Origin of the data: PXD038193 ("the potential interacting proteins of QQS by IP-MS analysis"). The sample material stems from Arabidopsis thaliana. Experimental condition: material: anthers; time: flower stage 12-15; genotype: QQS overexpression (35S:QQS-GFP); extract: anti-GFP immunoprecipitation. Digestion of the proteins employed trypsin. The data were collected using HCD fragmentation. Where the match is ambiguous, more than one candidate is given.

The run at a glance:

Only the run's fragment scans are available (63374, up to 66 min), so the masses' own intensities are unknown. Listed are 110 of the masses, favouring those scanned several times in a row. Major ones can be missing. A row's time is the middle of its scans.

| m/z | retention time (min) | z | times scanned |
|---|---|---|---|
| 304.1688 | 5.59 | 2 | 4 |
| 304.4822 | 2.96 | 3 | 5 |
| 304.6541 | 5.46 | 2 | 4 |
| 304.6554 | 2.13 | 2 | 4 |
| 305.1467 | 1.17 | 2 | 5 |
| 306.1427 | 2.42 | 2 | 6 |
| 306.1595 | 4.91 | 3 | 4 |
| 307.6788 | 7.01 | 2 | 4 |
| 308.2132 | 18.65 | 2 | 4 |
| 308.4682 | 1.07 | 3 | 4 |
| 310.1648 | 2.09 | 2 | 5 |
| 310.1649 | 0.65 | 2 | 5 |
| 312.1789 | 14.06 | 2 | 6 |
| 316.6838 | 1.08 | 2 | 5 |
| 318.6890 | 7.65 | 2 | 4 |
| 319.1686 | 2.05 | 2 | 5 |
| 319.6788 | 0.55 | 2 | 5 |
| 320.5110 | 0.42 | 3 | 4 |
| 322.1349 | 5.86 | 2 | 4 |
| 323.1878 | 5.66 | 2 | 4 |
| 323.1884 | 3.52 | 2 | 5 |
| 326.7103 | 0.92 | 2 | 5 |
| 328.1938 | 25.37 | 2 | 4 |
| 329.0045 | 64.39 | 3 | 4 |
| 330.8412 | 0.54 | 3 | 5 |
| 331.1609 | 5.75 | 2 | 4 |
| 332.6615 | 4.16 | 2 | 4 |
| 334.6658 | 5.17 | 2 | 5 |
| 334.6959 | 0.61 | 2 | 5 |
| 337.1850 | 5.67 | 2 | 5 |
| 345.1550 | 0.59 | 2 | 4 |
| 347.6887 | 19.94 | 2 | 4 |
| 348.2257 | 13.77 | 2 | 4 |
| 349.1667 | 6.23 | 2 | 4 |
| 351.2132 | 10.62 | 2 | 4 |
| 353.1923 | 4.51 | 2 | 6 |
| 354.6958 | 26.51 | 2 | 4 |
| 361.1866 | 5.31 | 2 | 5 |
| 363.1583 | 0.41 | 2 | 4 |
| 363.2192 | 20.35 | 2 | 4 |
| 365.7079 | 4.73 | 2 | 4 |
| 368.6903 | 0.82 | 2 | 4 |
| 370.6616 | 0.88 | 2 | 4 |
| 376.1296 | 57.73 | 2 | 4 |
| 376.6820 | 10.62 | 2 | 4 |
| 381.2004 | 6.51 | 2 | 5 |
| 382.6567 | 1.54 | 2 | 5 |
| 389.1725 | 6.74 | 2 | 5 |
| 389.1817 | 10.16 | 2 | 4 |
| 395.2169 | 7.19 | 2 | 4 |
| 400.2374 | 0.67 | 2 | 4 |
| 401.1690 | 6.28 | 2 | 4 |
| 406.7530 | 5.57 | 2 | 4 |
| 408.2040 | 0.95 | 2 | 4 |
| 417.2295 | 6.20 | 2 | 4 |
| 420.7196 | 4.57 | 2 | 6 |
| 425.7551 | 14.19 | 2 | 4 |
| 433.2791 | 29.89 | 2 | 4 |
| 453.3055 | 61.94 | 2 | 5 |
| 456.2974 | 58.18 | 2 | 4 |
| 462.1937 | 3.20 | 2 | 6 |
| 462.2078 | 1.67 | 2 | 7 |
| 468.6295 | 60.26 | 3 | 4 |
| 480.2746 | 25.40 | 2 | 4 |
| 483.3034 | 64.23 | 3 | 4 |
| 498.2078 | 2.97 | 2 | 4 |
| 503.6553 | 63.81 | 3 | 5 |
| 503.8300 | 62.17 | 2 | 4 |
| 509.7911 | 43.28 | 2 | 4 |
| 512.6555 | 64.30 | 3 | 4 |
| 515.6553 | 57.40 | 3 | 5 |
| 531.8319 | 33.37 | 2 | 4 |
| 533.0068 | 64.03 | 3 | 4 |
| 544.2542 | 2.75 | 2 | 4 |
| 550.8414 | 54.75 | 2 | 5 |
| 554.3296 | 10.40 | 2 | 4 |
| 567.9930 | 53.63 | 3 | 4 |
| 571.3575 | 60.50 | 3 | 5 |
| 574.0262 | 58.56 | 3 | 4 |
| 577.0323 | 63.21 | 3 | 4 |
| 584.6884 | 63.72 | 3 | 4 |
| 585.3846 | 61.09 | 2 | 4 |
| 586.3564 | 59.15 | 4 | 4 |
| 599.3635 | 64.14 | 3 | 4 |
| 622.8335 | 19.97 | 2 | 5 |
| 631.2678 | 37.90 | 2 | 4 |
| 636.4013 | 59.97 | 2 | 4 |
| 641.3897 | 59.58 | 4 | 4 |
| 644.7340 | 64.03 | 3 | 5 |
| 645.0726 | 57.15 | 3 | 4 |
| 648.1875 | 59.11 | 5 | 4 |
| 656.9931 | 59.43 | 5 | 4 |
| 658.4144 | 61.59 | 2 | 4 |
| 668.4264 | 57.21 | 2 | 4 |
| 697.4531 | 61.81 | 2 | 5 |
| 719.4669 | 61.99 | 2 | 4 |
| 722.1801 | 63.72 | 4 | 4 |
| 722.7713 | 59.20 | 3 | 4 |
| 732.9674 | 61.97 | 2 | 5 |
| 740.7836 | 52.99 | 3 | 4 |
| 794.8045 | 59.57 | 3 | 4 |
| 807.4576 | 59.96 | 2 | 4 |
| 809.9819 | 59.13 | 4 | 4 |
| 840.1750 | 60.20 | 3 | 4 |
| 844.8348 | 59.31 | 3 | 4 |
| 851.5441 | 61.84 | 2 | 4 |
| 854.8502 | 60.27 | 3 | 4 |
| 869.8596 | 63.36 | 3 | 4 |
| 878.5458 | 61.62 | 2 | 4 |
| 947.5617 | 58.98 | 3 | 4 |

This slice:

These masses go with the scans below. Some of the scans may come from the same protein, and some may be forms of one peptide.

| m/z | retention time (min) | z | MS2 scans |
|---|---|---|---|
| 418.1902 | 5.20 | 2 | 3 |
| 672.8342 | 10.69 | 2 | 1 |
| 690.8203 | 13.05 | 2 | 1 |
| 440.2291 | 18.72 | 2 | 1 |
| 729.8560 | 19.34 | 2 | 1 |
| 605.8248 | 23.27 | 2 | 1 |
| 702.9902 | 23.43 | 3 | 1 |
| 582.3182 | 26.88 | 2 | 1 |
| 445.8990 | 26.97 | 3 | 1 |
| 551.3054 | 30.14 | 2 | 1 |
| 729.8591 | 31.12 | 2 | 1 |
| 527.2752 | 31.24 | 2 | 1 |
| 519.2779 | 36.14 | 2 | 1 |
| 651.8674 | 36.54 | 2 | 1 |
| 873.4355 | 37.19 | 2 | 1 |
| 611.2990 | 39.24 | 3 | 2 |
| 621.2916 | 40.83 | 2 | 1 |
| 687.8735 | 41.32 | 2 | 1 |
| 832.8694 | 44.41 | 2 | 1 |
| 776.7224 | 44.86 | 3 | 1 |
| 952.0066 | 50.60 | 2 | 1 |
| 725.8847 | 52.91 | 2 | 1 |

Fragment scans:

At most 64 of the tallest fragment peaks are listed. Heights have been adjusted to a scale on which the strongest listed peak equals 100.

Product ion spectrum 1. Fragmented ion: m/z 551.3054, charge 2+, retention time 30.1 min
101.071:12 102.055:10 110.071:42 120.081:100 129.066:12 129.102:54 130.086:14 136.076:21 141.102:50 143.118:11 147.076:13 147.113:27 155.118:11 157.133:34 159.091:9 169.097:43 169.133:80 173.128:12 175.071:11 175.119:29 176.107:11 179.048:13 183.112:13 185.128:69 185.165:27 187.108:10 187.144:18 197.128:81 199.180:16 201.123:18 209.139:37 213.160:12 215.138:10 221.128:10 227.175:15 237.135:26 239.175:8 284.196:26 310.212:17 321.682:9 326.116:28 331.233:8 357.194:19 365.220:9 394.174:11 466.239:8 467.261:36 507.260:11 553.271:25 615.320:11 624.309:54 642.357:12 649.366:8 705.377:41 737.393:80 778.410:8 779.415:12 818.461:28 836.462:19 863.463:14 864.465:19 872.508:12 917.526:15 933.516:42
Matches:
1. PAPVIASFSGR	99%
From: Subtilisin-like protease SBT1.6 (SBT1.6, O49607)
Peak labels: 120.08 is imm(F) | 141.10 is a2 | 169.10 is b2 | 175.12 is y1 | 284.20 is int VIA | 310.21 is int PVI | 365.22 is b4 | 466.24 is y4 | 467.26 is y9(2+) | 553.27 is y5 | 624.31 is y6 | 737.39 is y7 | 836.46 is y8 | 933.52 is y9

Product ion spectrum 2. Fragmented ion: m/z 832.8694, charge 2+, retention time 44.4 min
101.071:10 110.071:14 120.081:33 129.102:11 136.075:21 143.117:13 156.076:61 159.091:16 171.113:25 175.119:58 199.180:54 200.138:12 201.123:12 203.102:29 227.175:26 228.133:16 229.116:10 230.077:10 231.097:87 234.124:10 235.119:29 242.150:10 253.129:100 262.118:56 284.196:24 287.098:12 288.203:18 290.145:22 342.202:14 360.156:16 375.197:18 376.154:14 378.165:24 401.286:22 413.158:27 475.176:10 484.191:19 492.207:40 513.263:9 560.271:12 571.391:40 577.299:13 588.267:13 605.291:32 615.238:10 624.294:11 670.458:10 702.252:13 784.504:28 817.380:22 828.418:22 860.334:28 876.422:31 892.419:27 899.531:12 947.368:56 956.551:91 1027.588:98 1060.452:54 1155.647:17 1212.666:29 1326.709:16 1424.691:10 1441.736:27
Matches:
1. TEFNILSGTSMAC(cam)PH	90%
From: Subtilisin-like protease SBT1.6 (SBT1.6, O49607) (or a close relative)
Peak labels: 110.07 is imm(H) | 120.08 is imm(F) | 156.08 is y1 | 203.10 is a2 | 231.10 is b2 | 235.12 is y2-H2O | 253.13 is y2 | 360.16 is b3-H2O | 378.17 is b3 | 413.16 is y3 | 475.18 is b4-NH3 | 484.19 is y4 | 492.21 is b4 | 577.30 is a5 | 588.27 is b5-NH3 | 605.29 is b5 | 615.24 is y5 | 860.33 is y8 | 947.37 is y9 | 1060.45 is y10

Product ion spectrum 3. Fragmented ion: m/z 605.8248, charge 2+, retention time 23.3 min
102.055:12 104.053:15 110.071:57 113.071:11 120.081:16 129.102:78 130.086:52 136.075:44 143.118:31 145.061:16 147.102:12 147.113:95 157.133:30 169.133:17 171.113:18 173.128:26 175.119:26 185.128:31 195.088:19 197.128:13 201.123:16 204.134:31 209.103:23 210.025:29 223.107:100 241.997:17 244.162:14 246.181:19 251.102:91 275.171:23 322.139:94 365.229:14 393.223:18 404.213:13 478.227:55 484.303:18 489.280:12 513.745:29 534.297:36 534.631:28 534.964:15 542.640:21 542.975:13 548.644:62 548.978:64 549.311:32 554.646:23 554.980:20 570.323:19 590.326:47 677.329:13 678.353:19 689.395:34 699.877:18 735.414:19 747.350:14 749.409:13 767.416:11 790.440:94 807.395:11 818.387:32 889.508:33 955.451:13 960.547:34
Matches:
1. SYAVTVTVNTR	99%
From: Subtilisin-like protease SBT1.6 (SBT1.6, O49607)
Peak labels: 136.08 is imm(Y) | 175.12 is y1 | 223.11 is a2 | 251.10 is b2 | 322.14 is b3 | 489.28 is y4 | 590.33 is y5 | 689.40 is y6 | 790.44 is y7 | 889.51 is y8 | 960.55 is y9

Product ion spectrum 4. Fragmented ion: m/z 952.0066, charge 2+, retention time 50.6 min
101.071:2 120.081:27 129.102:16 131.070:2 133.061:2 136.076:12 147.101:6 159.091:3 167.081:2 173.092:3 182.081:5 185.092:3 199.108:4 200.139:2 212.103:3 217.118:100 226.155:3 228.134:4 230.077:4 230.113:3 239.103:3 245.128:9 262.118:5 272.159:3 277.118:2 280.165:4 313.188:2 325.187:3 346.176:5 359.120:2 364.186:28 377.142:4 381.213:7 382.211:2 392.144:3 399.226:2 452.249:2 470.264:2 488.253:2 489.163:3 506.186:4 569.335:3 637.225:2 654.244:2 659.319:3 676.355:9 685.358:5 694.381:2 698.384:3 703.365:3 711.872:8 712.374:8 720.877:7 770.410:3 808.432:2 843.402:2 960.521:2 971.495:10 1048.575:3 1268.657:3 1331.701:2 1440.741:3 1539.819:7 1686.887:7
Matches:
1. KPSPGNLNYPSITAVFPT	99%
From: Subtilisin-like protease SBT1.6 (SBT1.6, O49607)
Peak labels: 120.08 is imm(F) | 136.08 is imm(Y) | 167.08 is int PS-H2O | 173.09 is int TA | 185.09 is int PS | 199.11 is y2-H2O | 200.14 is int NL-CO | 217.12 is y2 | 226.16 is b2 | 228.13 is int NL | 245.13 is int FP | 272.16 is int TAV | 313.19 is b3 | 346.18 is y3-H2O | 364.19 is y3 | 382.21 is int PGNL | 399.23 is int PSIT | 470.26 is int PSITA | 488.25 is int LNYP | 659.32 is int PGNLNY | 676.36 is b13-H2O(2+) | 685.36 is b13(2+) | 694.38 is b7 | 711.87 is b14-H2O(2+) | 712.37 is b14-H2O(2+) iso1 | 720.88 is b14(2+) | 770.41 is b15(2+) | 808.43 is b8 | 971.50 is b9 | 1268.66 is b12 | 1440.74 is b14 | 1539.82 is b15 | 1686.89 is b16

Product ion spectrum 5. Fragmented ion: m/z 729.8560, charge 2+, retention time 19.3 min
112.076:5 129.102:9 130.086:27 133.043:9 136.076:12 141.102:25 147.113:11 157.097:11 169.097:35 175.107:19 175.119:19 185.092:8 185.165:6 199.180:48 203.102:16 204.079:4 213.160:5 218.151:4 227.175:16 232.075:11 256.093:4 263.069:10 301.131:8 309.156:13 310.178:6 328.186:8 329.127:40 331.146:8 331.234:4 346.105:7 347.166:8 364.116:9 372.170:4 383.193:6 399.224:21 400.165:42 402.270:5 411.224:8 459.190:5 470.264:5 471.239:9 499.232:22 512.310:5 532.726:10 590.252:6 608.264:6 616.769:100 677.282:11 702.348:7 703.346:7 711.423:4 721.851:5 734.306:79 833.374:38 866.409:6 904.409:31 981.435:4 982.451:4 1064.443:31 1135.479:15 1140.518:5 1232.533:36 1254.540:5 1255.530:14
Matches:
1. LIPAC(cam)AVGSNEGDR	99%
From: Subtilisin-like protease SBT1.6 (SBT1.6, O49607)
Peak labels: 129.10 is int VG-CO | 133.04 is imm(C(cam)) | 141.10 is int PA-CO | 157.10 is int VG | 169.10 is int PA | 175.12 is y1 | 199.18 is a2 | 204.08 is int AC(cam)-CO | 227.18 is b2 | 232.08 is int AC(cam) | 329.13 is int PAC(cam) | 331.15 is int C(cam)AV | 347.17 is y3 | 400.17 is int PAC(cam)A | 499.23 is int PAC(cam)AV | 532.73 is y10(2+) | 590.25 is y5 | 616.77 is y12(2+) | 677.28 is y6 | 734.31 is y7 | 833.37 is y8 | 904.41 is y9 | 1064.44 is y10 | 1135.48 is y11 | 1232.53 is y12

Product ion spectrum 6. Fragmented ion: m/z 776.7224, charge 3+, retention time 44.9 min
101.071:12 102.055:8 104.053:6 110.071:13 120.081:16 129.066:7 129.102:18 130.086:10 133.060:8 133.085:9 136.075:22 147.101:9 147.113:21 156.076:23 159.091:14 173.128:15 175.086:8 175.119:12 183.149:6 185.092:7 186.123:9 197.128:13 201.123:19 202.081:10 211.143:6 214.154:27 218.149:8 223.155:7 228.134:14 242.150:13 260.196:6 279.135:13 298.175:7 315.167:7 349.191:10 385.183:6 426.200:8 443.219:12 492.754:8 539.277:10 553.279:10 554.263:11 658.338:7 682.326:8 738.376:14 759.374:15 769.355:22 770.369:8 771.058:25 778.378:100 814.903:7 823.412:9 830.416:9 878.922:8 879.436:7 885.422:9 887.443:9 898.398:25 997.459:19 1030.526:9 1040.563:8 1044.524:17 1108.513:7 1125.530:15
Matches:
1. LSPGTTTSLSGTVQVESEGFMAK as its M+1 isotope	99%
From: Pectinesterase 5 (PME5, Q5MFV8) (or a close relative)
Peak labels: 101.07 is imm(Q) | 102.06 is imm(E) | 104.05 is imm(M) | 120.08 is imm(F) | 129.10 is y1-H2O | 130.09 is y1-NH3 | 147.11 is y1 | 173.13 is a2 | 201.12 is b2 | 218.15 is y2 | 298.18 is b3 | 349.19 is y3 | 385.18 is y7(2+) | 539.28 is b6-H2O | 553.28 is y5 | 554.26 is y10-H2O(2+) | 658.34 is b7 | 682.33 is y6 | 769.36 is y7 | 898.40 is y8 | 997.46 is y9 | 1125.53 is y10

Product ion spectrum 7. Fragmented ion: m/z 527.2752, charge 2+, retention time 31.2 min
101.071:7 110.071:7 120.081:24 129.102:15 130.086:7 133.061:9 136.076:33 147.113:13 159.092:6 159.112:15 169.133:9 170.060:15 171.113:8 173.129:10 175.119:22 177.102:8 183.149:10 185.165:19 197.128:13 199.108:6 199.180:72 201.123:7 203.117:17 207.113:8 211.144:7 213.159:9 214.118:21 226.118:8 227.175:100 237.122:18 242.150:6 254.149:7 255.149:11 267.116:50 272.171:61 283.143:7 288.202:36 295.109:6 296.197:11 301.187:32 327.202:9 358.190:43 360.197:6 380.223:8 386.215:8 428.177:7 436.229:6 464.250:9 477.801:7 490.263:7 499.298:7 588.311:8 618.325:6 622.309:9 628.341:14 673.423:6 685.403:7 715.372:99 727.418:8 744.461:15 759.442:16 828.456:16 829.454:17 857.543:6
Matches:
1. M(ox)FPVVYPGK	98%
From: Subtilisin-like protease SBT1.6 (SBT1.6, O49607)
Peak labels: 120.08 is imm(F) | 129.10 is y1-H2O | 130.09 is y1-NH3 | 136.08 is imm(Y) | 147.11 is y1 | 267.12 is a2 | 295.11 is b2 | 301.19 is y3 | 380.22 is y7(2+) | 464.25 is y4 | 759.44 is y7

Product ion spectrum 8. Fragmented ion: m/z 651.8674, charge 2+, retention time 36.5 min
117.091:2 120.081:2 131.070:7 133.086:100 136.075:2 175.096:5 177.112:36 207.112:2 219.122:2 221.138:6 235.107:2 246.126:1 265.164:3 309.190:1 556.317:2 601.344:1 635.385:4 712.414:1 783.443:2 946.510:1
Matches:
1. GVSLYAGVPLNGR	65%
From: Subtilisin-like protease SBT1.6 (SBT1.6, O49607), if the peptide is right
Peak labels: 136.08 is imm(Y) | 556.32 is y5 | 712.41 is y7 | 783.44 is y8 | 946.51 is y9

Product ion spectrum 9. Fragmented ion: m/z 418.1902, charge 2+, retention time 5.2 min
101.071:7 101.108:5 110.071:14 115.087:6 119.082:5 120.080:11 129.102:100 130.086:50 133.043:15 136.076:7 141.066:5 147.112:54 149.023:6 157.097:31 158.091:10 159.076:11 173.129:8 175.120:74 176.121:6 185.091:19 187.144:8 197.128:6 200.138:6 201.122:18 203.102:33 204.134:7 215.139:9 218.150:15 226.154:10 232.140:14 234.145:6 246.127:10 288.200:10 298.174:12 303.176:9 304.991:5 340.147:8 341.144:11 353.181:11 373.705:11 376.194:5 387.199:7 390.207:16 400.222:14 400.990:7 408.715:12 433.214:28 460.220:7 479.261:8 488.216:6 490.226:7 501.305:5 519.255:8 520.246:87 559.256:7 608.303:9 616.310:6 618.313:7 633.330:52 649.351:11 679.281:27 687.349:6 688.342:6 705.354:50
Matches:
1. GVC(cam)ESGAR	75%
From: Subtilisin-like protease SBT1.6 (SBT1.6, O49607), if the peptide is right
Peak labels: 129.10 is a2 | 133.04 is imm(C(cam)) | 157.10 is b2 | 158.09 is y1-NH3 | 175.12 is y1 | 176.12 is y1 iso1 | 303.18 is y3 | 340.15 is y6(2+) | 390.21 is y4 | 519.26 is y5 | 679.28 is y6
Apparently also in the isolation window: KPENFAK (2+), giving 147.11 is y1 | 218.15 is y2 | 226.15 is b2 | 479.26 is y4 | 608.30 is y5 | 616.31 is b5 | 705.35 is y6

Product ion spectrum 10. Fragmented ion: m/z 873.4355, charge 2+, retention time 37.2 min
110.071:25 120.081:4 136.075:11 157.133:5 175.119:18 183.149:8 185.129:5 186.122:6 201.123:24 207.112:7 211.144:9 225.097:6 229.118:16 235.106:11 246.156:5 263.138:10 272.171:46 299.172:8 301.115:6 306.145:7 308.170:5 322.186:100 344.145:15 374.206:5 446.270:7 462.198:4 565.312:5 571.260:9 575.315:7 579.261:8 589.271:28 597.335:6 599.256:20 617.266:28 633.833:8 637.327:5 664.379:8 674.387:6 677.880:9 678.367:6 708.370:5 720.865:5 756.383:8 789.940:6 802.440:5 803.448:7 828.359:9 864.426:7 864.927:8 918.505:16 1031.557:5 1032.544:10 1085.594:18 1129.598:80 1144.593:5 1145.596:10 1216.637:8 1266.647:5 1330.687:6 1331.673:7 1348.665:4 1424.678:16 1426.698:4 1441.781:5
Matches:
1. AYASSHPNPIASIDFR	99%
From: Subtilisin-like protease SBT1.6 (SBT1.6, O49607)
Peak labels: 110.07 is imm(H) | 120.08 is imm(F) | 136.08 is imm(Y) | 157.13 is int IA-CO | 175.12 is y1 | 183.15 is int PI-CO | 185.13 is int IA | 201.12 is int SI | 207.11 is a2 | 211.14 is int PI | 225.10 is int SH | 229.12 is int ID | 235.11 is b2 | 306.15 is b3 | 322.19 is y2 | 462.20 is b5-H2O | 589.27 is a6 | 599.26 is b6-H2O | 617.27 is b6 | 633.83 is y11(2+) | 637.33 is y5 | 708.37 is y6 | 720.87 is y13(2+) | 756.38 is y14(2+) | 803.45 is y7-H2O | 828.36 is b8 | 864.43 is prec-H2O(2+) | 864.93 is prec-NH3(2+) | 918.51 is y8 | 1032.54 is y9 | 1129.60 is y10 | 1266.65 is y11 | 1424.68 is b14

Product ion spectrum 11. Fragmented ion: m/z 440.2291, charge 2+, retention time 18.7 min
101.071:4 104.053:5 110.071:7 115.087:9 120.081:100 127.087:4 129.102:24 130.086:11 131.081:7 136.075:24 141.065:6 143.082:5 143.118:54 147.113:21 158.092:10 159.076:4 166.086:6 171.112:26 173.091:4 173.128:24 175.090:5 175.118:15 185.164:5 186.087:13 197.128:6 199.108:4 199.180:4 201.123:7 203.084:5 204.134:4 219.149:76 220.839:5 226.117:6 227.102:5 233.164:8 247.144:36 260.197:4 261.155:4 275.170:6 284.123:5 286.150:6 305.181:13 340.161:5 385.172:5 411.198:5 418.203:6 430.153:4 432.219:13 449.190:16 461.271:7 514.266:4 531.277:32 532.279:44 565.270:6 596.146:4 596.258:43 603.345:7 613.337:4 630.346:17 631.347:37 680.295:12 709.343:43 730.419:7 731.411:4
Matches:
1. AVIFNC(cam)R	45%
From: Pectinesterase 5 (PME5, Q5MFV8) (or a close relative), if the peptide is right
Peak labels: 120.08 is imm(F) | 143.12 is a2 | 158.09 is y1-NH3 | 171.11 is b2 | 175.12 is y1 | 449.19 is y3 | 596.26 is y4 | 709.34 is y5

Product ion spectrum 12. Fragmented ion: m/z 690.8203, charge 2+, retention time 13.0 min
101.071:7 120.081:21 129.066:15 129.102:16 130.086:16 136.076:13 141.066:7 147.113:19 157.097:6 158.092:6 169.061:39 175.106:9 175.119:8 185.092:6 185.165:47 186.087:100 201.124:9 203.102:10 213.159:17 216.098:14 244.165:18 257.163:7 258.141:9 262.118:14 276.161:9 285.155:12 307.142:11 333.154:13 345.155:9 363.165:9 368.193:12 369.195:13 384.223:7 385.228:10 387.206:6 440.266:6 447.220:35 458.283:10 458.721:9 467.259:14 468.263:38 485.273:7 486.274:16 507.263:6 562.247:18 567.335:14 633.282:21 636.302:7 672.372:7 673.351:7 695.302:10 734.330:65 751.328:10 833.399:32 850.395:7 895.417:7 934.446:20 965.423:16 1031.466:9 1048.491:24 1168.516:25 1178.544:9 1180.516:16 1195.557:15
Matches:
1. GQFNTVTADGNEK	99%
From: Pectinesterase 5 (PME5, Q5MFV8)
Peak labels: 101.07 is imm(Q) | 120.08 is imm(F) | 129.10 is y1-H2O | 130.09 is y1-NH3 | 147.11 is y1 | 158.09 is a2 | 169.06 is b2-NH3 | 186.09 is b2 | 201.12 is int TV | 216.10 is int NT | 258.14 is y2-H2O | 262.12 is int FN | 333.15 is b3 | 345.16 is int FNT-H2O | 363.17 is int FNT | 447.22 is y4 | 458.72 is y9-H2O(2+) | 562.25 is y5 | 633.28 is y6 | 734.33 is y7 | 833.40 is y8 | 934.45 is y9 | 1031.47 is y10-NH3 | 1048.49 is y10 | 1195.56 is y11
Apparently also in the isolation window: TTSQDVDESIC(cam)K (2+), giving 203.10 is b2 | 307.14 is y2 | 636.30 is y5 | 751.33 is y6 | 850.40 is y7 | 965.42 is y8 | 1180.52 is y10

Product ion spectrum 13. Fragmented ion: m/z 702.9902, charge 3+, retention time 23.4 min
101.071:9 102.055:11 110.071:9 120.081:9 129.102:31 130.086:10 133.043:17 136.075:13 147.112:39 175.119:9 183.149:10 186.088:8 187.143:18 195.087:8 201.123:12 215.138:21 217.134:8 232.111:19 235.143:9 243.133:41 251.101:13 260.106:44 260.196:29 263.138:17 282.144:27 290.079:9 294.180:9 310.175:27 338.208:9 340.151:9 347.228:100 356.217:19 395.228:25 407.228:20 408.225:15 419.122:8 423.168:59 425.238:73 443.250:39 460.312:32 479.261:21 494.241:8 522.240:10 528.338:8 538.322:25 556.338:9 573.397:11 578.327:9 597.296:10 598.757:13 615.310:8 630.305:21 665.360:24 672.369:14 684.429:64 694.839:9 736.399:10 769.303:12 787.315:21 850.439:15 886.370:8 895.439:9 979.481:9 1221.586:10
Matches:
1. VGC(cam)GGGGGGGAVGGGAENASVANFK	90%
From: Tripeptidyl-peptidase 2 (TPP2, F4JVN6)
Peak labels: 102.06 is imm(E) | 120.08 is imm(F) | 129.10 is a2 | 130.09 is y1-NH3 | 133.04 is imm(C(cam)) | 147.11 is y1 | 186.09 is int GGA | 294.18 is y2 | 408.23 is y3 | 479.26 is y4 | 578.33 is y5 | 665.36 is y6 | 736.40 is y7 | 769.30 is b11-H2O | 787.32 is b11 | 850.44 is y8 | 886.37 is b12 | 979.48 is y9 | 1221.59 is y13

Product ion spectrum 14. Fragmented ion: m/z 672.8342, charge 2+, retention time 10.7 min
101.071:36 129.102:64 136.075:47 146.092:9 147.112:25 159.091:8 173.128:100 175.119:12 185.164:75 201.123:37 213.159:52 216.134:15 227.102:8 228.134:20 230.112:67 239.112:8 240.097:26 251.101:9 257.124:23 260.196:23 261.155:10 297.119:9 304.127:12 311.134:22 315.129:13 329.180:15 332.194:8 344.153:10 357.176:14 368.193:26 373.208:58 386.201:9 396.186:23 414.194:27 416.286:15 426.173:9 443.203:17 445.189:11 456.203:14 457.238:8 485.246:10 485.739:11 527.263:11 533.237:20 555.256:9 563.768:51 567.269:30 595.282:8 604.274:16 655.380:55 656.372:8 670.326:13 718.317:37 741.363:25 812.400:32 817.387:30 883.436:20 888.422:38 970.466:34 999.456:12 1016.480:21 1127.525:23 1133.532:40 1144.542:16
Matches:
1. TVQQAVNAC(cam)PEK	99%
From: Pectinesterase 5 (PME5, Q5MFV8)
Peak labels: 101.07 is imm(Q) | 129.10 is y1-H2O | 147.11 is y1 | 173.13 is a2 | 201.12 is b2 | 329.18 is b3 | 373.21 is y3 | 457.24 is b4 | 533.24 is y4 | 563.77 is y10-H2O(2+) | 604.27 is y5 | 718.32 is y6 | 817.39 is y7 | 888.42 is y8 | 999.46 is y9-NH3 | 1016.48 is y9 | 1144.54 is y10

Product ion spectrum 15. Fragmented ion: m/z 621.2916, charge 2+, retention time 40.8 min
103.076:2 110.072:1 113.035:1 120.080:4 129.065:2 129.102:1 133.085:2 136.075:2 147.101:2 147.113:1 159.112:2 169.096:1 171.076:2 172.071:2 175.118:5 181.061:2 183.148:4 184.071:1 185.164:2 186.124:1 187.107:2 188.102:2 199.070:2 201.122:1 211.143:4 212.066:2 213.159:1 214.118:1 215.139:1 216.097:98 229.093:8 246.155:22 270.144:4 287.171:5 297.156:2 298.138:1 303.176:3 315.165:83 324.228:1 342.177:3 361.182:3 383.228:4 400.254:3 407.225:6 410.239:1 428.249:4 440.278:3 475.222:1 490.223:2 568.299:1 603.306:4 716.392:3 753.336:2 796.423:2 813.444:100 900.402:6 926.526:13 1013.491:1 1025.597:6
Matches:
1. NNIFMFGDGAR	90%
From: Pectinesterase 5 (PME5, Q5MFV8) (or a close relative)
Peak labels: 120.08 is imm(F) | 175.12 is y1 | 212.07 is b2-NH3 | 229.09 is b2 | 246.16 is y2 | 303.18 is y3 | 342.18 is b3 | 475.22 is y5 | 753.34 is y7 | 900.40 is y8 | 1013.49 is y9

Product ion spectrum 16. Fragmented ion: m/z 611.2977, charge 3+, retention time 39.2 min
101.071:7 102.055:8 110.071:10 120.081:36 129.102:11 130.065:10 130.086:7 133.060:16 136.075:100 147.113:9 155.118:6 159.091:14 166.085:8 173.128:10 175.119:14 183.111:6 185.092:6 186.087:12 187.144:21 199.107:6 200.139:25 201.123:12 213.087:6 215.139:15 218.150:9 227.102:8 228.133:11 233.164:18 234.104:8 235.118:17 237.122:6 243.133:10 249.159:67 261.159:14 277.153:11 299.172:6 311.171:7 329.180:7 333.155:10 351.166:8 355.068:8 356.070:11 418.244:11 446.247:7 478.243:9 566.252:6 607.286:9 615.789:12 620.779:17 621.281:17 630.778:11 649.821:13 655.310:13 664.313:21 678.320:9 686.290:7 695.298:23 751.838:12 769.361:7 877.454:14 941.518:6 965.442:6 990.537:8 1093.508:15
Matches:
1. YIEVPHGATWAEATMR	99%
From: Tripeptidyl-peptidase 2 (TPP2, F4JVN6)
Peak labels: 102.06 is imm(E) | 110.07 is imm(H) | 136.08 is imm(Y) | 159.09 is imm(W) | 175.12 is y1 | 249.16 is a2 | 277.15 is b2 | 478.24 is y4 | 607.29 is y5 | 615.79 is y11(2+) | 655.31 is y12-H2O(2+) | 664.31 is y12(2+) | 678.32 is y6 | 769.36 is y14-H2O(2+) | 965.44 is y8 | 1093.51 is y10

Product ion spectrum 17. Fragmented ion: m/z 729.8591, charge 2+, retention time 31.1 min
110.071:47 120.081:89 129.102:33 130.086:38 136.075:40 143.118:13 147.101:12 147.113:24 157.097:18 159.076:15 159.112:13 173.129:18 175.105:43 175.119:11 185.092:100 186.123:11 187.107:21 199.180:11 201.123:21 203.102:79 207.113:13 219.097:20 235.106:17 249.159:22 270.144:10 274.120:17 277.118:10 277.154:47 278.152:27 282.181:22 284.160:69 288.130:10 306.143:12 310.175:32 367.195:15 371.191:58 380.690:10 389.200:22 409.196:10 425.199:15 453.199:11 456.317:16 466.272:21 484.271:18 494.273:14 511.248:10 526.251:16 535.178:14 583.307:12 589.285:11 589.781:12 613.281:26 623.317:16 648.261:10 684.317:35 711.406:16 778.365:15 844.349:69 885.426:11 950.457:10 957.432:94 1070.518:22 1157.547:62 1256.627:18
Matches:
1. TTVSIIC(cam)ASTDYK	99%
From: Putative pectinesterase/pectinesterase inhibitor 43 (PME43, O23447)
Peak labels: 129.10 is y1-H2O | 130.09 is y1-NH3 | 136.08 is imm(Y) | 147.11 is y1 | 159.08 is int AS | 159.11 is int VS-CO | 173.13 is int TV-CO | 175.11 is a2 | 185.09 is b2-H2O | 187.11 is int VS | 201.12 is int TV | 203.10 is b2 | 274.12 is int IC(cam) | 284.16 is b3-H2O | 310.18 is y2 | 371.19 is b4-H2O | 389.20 is b4 | 425.20 is y3 | 484.27 is b5-H2O | 526.25 is y4 | 613.28 is y5 | 684.32 is y6 | 844.35 is y7 | 957.43 is y8 | 1070.52 is y9 | 1157.55 is y10 | 1256.63 is y11

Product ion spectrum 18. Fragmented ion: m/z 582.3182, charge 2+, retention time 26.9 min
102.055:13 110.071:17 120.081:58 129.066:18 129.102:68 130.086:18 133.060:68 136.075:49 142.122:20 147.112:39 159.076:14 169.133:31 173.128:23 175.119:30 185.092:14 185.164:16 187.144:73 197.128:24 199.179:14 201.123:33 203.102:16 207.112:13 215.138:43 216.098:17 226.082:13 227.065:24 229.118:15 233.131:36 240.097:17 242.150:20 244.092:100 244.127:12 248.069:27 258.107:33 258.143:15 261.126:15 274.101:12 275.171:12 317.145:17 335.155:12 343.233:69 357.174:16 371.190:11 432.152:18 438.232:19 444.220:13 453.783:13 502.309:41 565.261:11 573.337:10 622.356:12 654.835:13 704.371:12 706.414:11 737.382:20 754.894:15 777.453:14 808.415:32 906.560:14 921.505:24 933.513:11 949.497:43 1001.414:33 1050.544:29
Matches:
1. ITGDASYLPVK	99%
From: Putative pectinesterase/pectinesterase inhibitor 43 (PME43, O23447)
Peak labels: 129.10 is y1-H2O | 130.09 is y1-NH3 | 136.08 is imm(Y) | 147.11 is y1 | 187.14 is a2 | 197.13 is b2-H2O | 215.14 is b2 | 244.09 is int GDA | 274.10 is int TGD | 343.23 is y3 | 438.23 is y8-NH3(2+) | 706.41 is y6 | 777.45 is y7 | 949.50 is y9 | 1050.54 is y10

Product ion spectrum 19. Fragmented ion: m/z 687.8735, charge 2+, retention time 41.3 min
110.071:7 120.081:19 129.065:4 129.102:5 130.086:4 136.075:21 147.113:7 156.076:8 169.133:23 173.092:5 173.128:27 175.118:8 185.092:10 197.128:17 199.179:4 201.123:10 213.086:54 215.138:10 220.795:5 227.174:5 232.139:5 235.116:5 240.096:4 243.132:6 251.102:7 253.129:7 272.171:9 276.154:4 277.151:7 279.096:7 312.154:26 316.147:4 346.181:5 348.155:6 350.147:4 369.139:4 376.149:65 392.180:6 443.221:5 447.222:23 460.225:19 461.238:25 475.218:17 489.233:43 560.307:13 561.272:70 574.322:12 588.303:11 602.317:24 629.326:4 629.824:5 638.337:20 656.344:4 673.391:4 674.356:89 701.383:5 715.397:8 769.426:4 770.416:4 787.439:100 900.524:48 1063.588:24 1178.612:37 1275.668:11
Matches:
1. VPDYLLLTNNGR	99%
From: Tripeptidyl-peptidase 2 (TPP2, F4JVN6)
Peak labels: 136.08 is imm(Y) | 169.13 is a2 | 175.12 is y1 | 185.09 is int PD-CO | 197.13 is b2 | 199.18 is int LL-CO | 213.09 is int PD | 215.14 is int LT | 227.17 is int LL | 232.14 is y2 | 251.10 is int DY-CO | 279.10 is int DY | 312.15 is b3 | 346.18 is y3 | 376.15 is int PDY | 392.18 is int DYL | 443.22 is int LTNN | 447.22 is a4 | 460.23 is y4 | 475.22 is b4 | 489.23 is int PDYL | 560.31 is a5 | 561.27 is y5 | 588.30 is b5 | 602.32 is int PDYLL | 629.33 is y11-H2O(2+) | 629.82 is y11-NH3(2+) | 638.34 is y11(2+) | 656.34 is y6-H2O | 673.39 is a6 | 674.36 is y6 | 701.38 is b6 | 715.40 is int PDYLLL | 769.43 is y7-H2O | 770.42 is y7-NH3 | 787.44 is y7 | 900.52 is y8 | 1063.59 is y9 | 1178.61 is y10 | 1275.67 is y11

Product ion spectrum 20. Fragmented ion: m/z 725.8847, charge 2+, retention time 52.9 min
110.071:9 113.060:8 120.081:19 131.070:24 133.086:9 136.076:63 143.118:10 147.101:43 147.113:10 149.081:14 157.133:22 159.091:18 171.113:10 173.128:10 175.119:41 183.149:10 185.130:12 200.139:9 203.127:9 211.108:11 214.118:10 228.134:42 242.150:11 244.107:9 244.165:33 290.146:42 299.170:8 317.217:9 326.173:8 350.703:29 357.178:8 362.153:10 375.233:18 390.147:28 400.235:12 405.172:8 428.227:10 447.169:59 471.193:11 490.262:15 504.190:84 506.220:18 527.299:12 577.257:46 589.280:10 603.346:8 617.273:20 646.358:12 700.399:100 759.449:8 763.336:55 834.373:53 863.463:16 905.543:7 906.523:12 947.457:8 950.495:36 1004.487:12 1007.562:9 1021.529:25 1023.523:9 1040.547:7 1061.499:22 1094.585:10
Matches:
1. LNESTFIASLMPK	45%
2. LNESTFLASLMPK	45%
Leucine and isoleucine cannot be told apart here.
From: Tripeptidyl-peptidase 2 (TPP2, F4JVN6)
Peak labels for the first candidate: 120.08 is imm(F) | 147.11 is y1 | 200.14 is a2 | 211.11 is b2-NH3 | 228.13 is b2 | 244.17 is y2 | 357.18 is b3 | 646.36 is y6 | 759.45 is y7 | 906.52 is y8 | 1007.56 is y9 | 1094.59 is y10

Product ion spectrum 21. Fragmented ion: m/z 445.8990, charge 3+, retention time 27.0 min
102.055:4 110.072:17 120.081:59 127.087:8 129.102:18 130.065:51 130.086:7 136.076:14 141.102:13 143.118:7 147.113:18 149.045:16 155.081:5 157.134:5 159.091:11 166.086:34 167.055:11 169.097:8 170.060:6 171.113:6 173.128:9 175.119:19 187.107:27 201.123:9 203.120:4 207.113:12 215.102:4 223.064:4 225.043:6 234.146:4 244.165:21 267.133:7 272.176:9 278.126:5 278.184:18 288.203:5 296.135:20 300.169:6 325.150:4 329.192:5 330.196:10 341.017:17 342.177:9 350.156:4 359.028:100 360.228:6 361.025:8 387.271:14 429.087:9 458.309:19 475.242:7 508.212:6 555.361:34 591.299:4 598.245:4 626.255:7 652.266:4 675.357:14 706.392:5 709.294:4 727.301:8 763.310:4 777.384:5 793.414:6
Matches:
1. SAHPDWSPAVIR	99%
From: Subtilisin-like protease SBT1.6 (SBT1.6, O49607)
Peak labels: 110.07 is imm(H) | 159.09 is imm(W) | 175.12 is y1 | 278.13 is b3-H2O | 278.18 is y5(2+) | 288.20 is y2 | 296.14 is b3 | 387.27 is y3 | 458.31 is y4 | 508.21 is b5 | 555.36 is y5 | 763.31 is b7-H2O

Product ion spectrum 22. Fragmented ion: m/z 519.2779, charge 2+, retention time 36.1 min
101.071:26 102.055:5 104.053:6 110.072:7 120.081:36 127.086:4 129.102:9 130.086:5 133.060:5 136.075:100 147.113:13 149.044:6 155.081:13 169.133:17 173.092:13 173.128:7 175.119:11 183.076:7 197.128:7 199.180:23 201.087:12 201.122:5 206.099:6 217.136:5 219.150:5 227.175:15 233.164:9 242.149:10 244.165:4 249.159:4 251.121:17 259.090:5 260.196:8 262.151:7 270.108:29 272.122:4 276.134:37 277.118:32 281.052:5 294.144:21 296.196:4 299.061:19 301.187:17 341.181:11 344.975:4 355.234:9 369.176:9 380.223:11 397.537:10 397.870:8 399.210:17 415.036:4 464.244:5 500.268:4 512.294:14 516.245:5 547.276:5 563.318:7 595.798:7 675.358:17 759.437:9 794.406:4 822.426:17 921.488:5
Against scan 7, the neutral mass is about 15.99 Da lighter. Recurring here: that scan's y1, y3, y4, y7 and y7(2+).
Matches:
1. MFPVVYPGK	99%
From: Subtilisin-like protease SBT1.6 (SBT1.6, O49607)
Peak labels: 104.05 is imm(M) | 120.08 is imm(F) | 129.10 is y1-H2O | 130.09 is y1-NH3 | 136.08 is imm(Y) | 147.11 is y1 | 251.12 is a2 | 296.20 is int PVV | 301.19 is y3 | 380.22 is y7(2+) | 464.24 is y4 | 563.32 is y5 | 759.44 is y7

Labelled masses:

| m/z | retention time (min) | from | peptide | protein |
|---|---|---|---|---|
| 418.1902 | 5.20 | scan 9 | GVC(cam)ESGAR (uncertain) | SBT1.6, if the peptide is right |
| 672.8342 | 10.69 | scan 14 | TVQQAVNAC(cam)PEK | PME5 |
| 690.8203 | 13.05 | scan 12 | GQFNTVTADGNEK | PME5 |
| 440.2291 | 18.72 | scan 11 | AVIFNC(cam)R (only a guess) | PME5 (or a close relative), if the peptide is right |
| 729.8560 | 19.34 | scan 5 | LIPAC(cam)AVGSNEGDR | SBT1.6 |
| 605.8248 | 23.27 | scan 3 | SYAVTVTVNTR | SBT1.6 |
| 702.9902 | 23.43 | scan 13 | VGC(cam)GGGGGGGAVGGGAENASVANFK | TPP2 |
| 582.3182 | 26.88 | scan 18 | ITGDASYLPVK | PME43 |
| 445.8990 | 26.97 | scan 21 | SAHPDWSPAVIR | SBT1.6 |
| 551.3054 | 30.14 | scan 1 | PAPVIASFSGR | SBT1.6 |
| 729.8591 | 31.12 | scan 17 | TTVSIIC(cam)ASTDYK | PME43 |
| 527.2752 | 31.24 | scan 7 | M(ox)FPVVYPGK | SBT1.6 |
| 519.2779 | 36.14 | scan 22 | MFPVVYPGK | SBT1.6 |
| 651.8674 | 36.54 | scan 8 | GVSLYAGVPLNGR (uncertain) | SBT1.6, if the peptide is right |
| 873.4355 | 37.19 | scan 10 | AYASSHPNPIASIDFR | SBT1.6 |
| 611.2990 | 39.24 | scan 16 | YIEVPHGATWAEATMR | TPP2 |
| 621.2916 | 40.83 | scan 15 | NNIFMFGDGAR | PME5 (or a close relative) |
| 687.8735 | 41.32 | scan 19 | VPDYLLLTNNGR | TPP2 |
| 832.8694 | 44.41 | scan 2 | TEFNILSGTSMAC(cam)PH | SBT1.6 (or a close relative) |
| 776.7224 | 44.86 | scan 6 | LSPGTTTSLSGTVQVESEGFMAK as its M+1 isotope | PME5 (or a close relative) |
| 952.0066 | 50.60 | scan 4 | KPSPGNLNYPSITAVFPT | SBT1.6 |
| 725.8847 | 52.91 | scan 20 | LNESTFIASLMPK (I or L uncertain) | TPP2 |

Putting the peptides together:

- Scans 1, 2, 3, 4, 5, 7, 10, 21 and 22: 8 peptides of Subtilisin-like protease SBT1.6 (SBT1.6, O49607). These scans cover residues 365-373, 439-452, 455-470, 478-488, 529-543, 553-564, 648-665 and 718-728 of its 764 residues. 1 of the peptides could also come from a close relative. Scans 8 and 9 may belong here too.
- Scans 6, 12, 14 and 15: 4 peptides of Pectinesterase 5 (PME5, Q5MFV8). These scans cover residues 296-307, 332-342, 354-376 and 457-469 of its 595 residues. 2 of the peptides could also come from a close relative. Scan 11 may belong here too.
- Scans 13, 16, 19 and 20: 4 peptides of Tripeptidyl-peptidase 2 (TPP2, F4JVN6). These scans cover residues 82-119, 701-712 and 781-796 of its 1380 residues.
- Scans 17 and 18: 2 peptides of Putative pectinesterase/pectinesterase inhibitor 43 (PME43, O23447). These scans cover residues 46-58 and 590-600 of its 701 residues.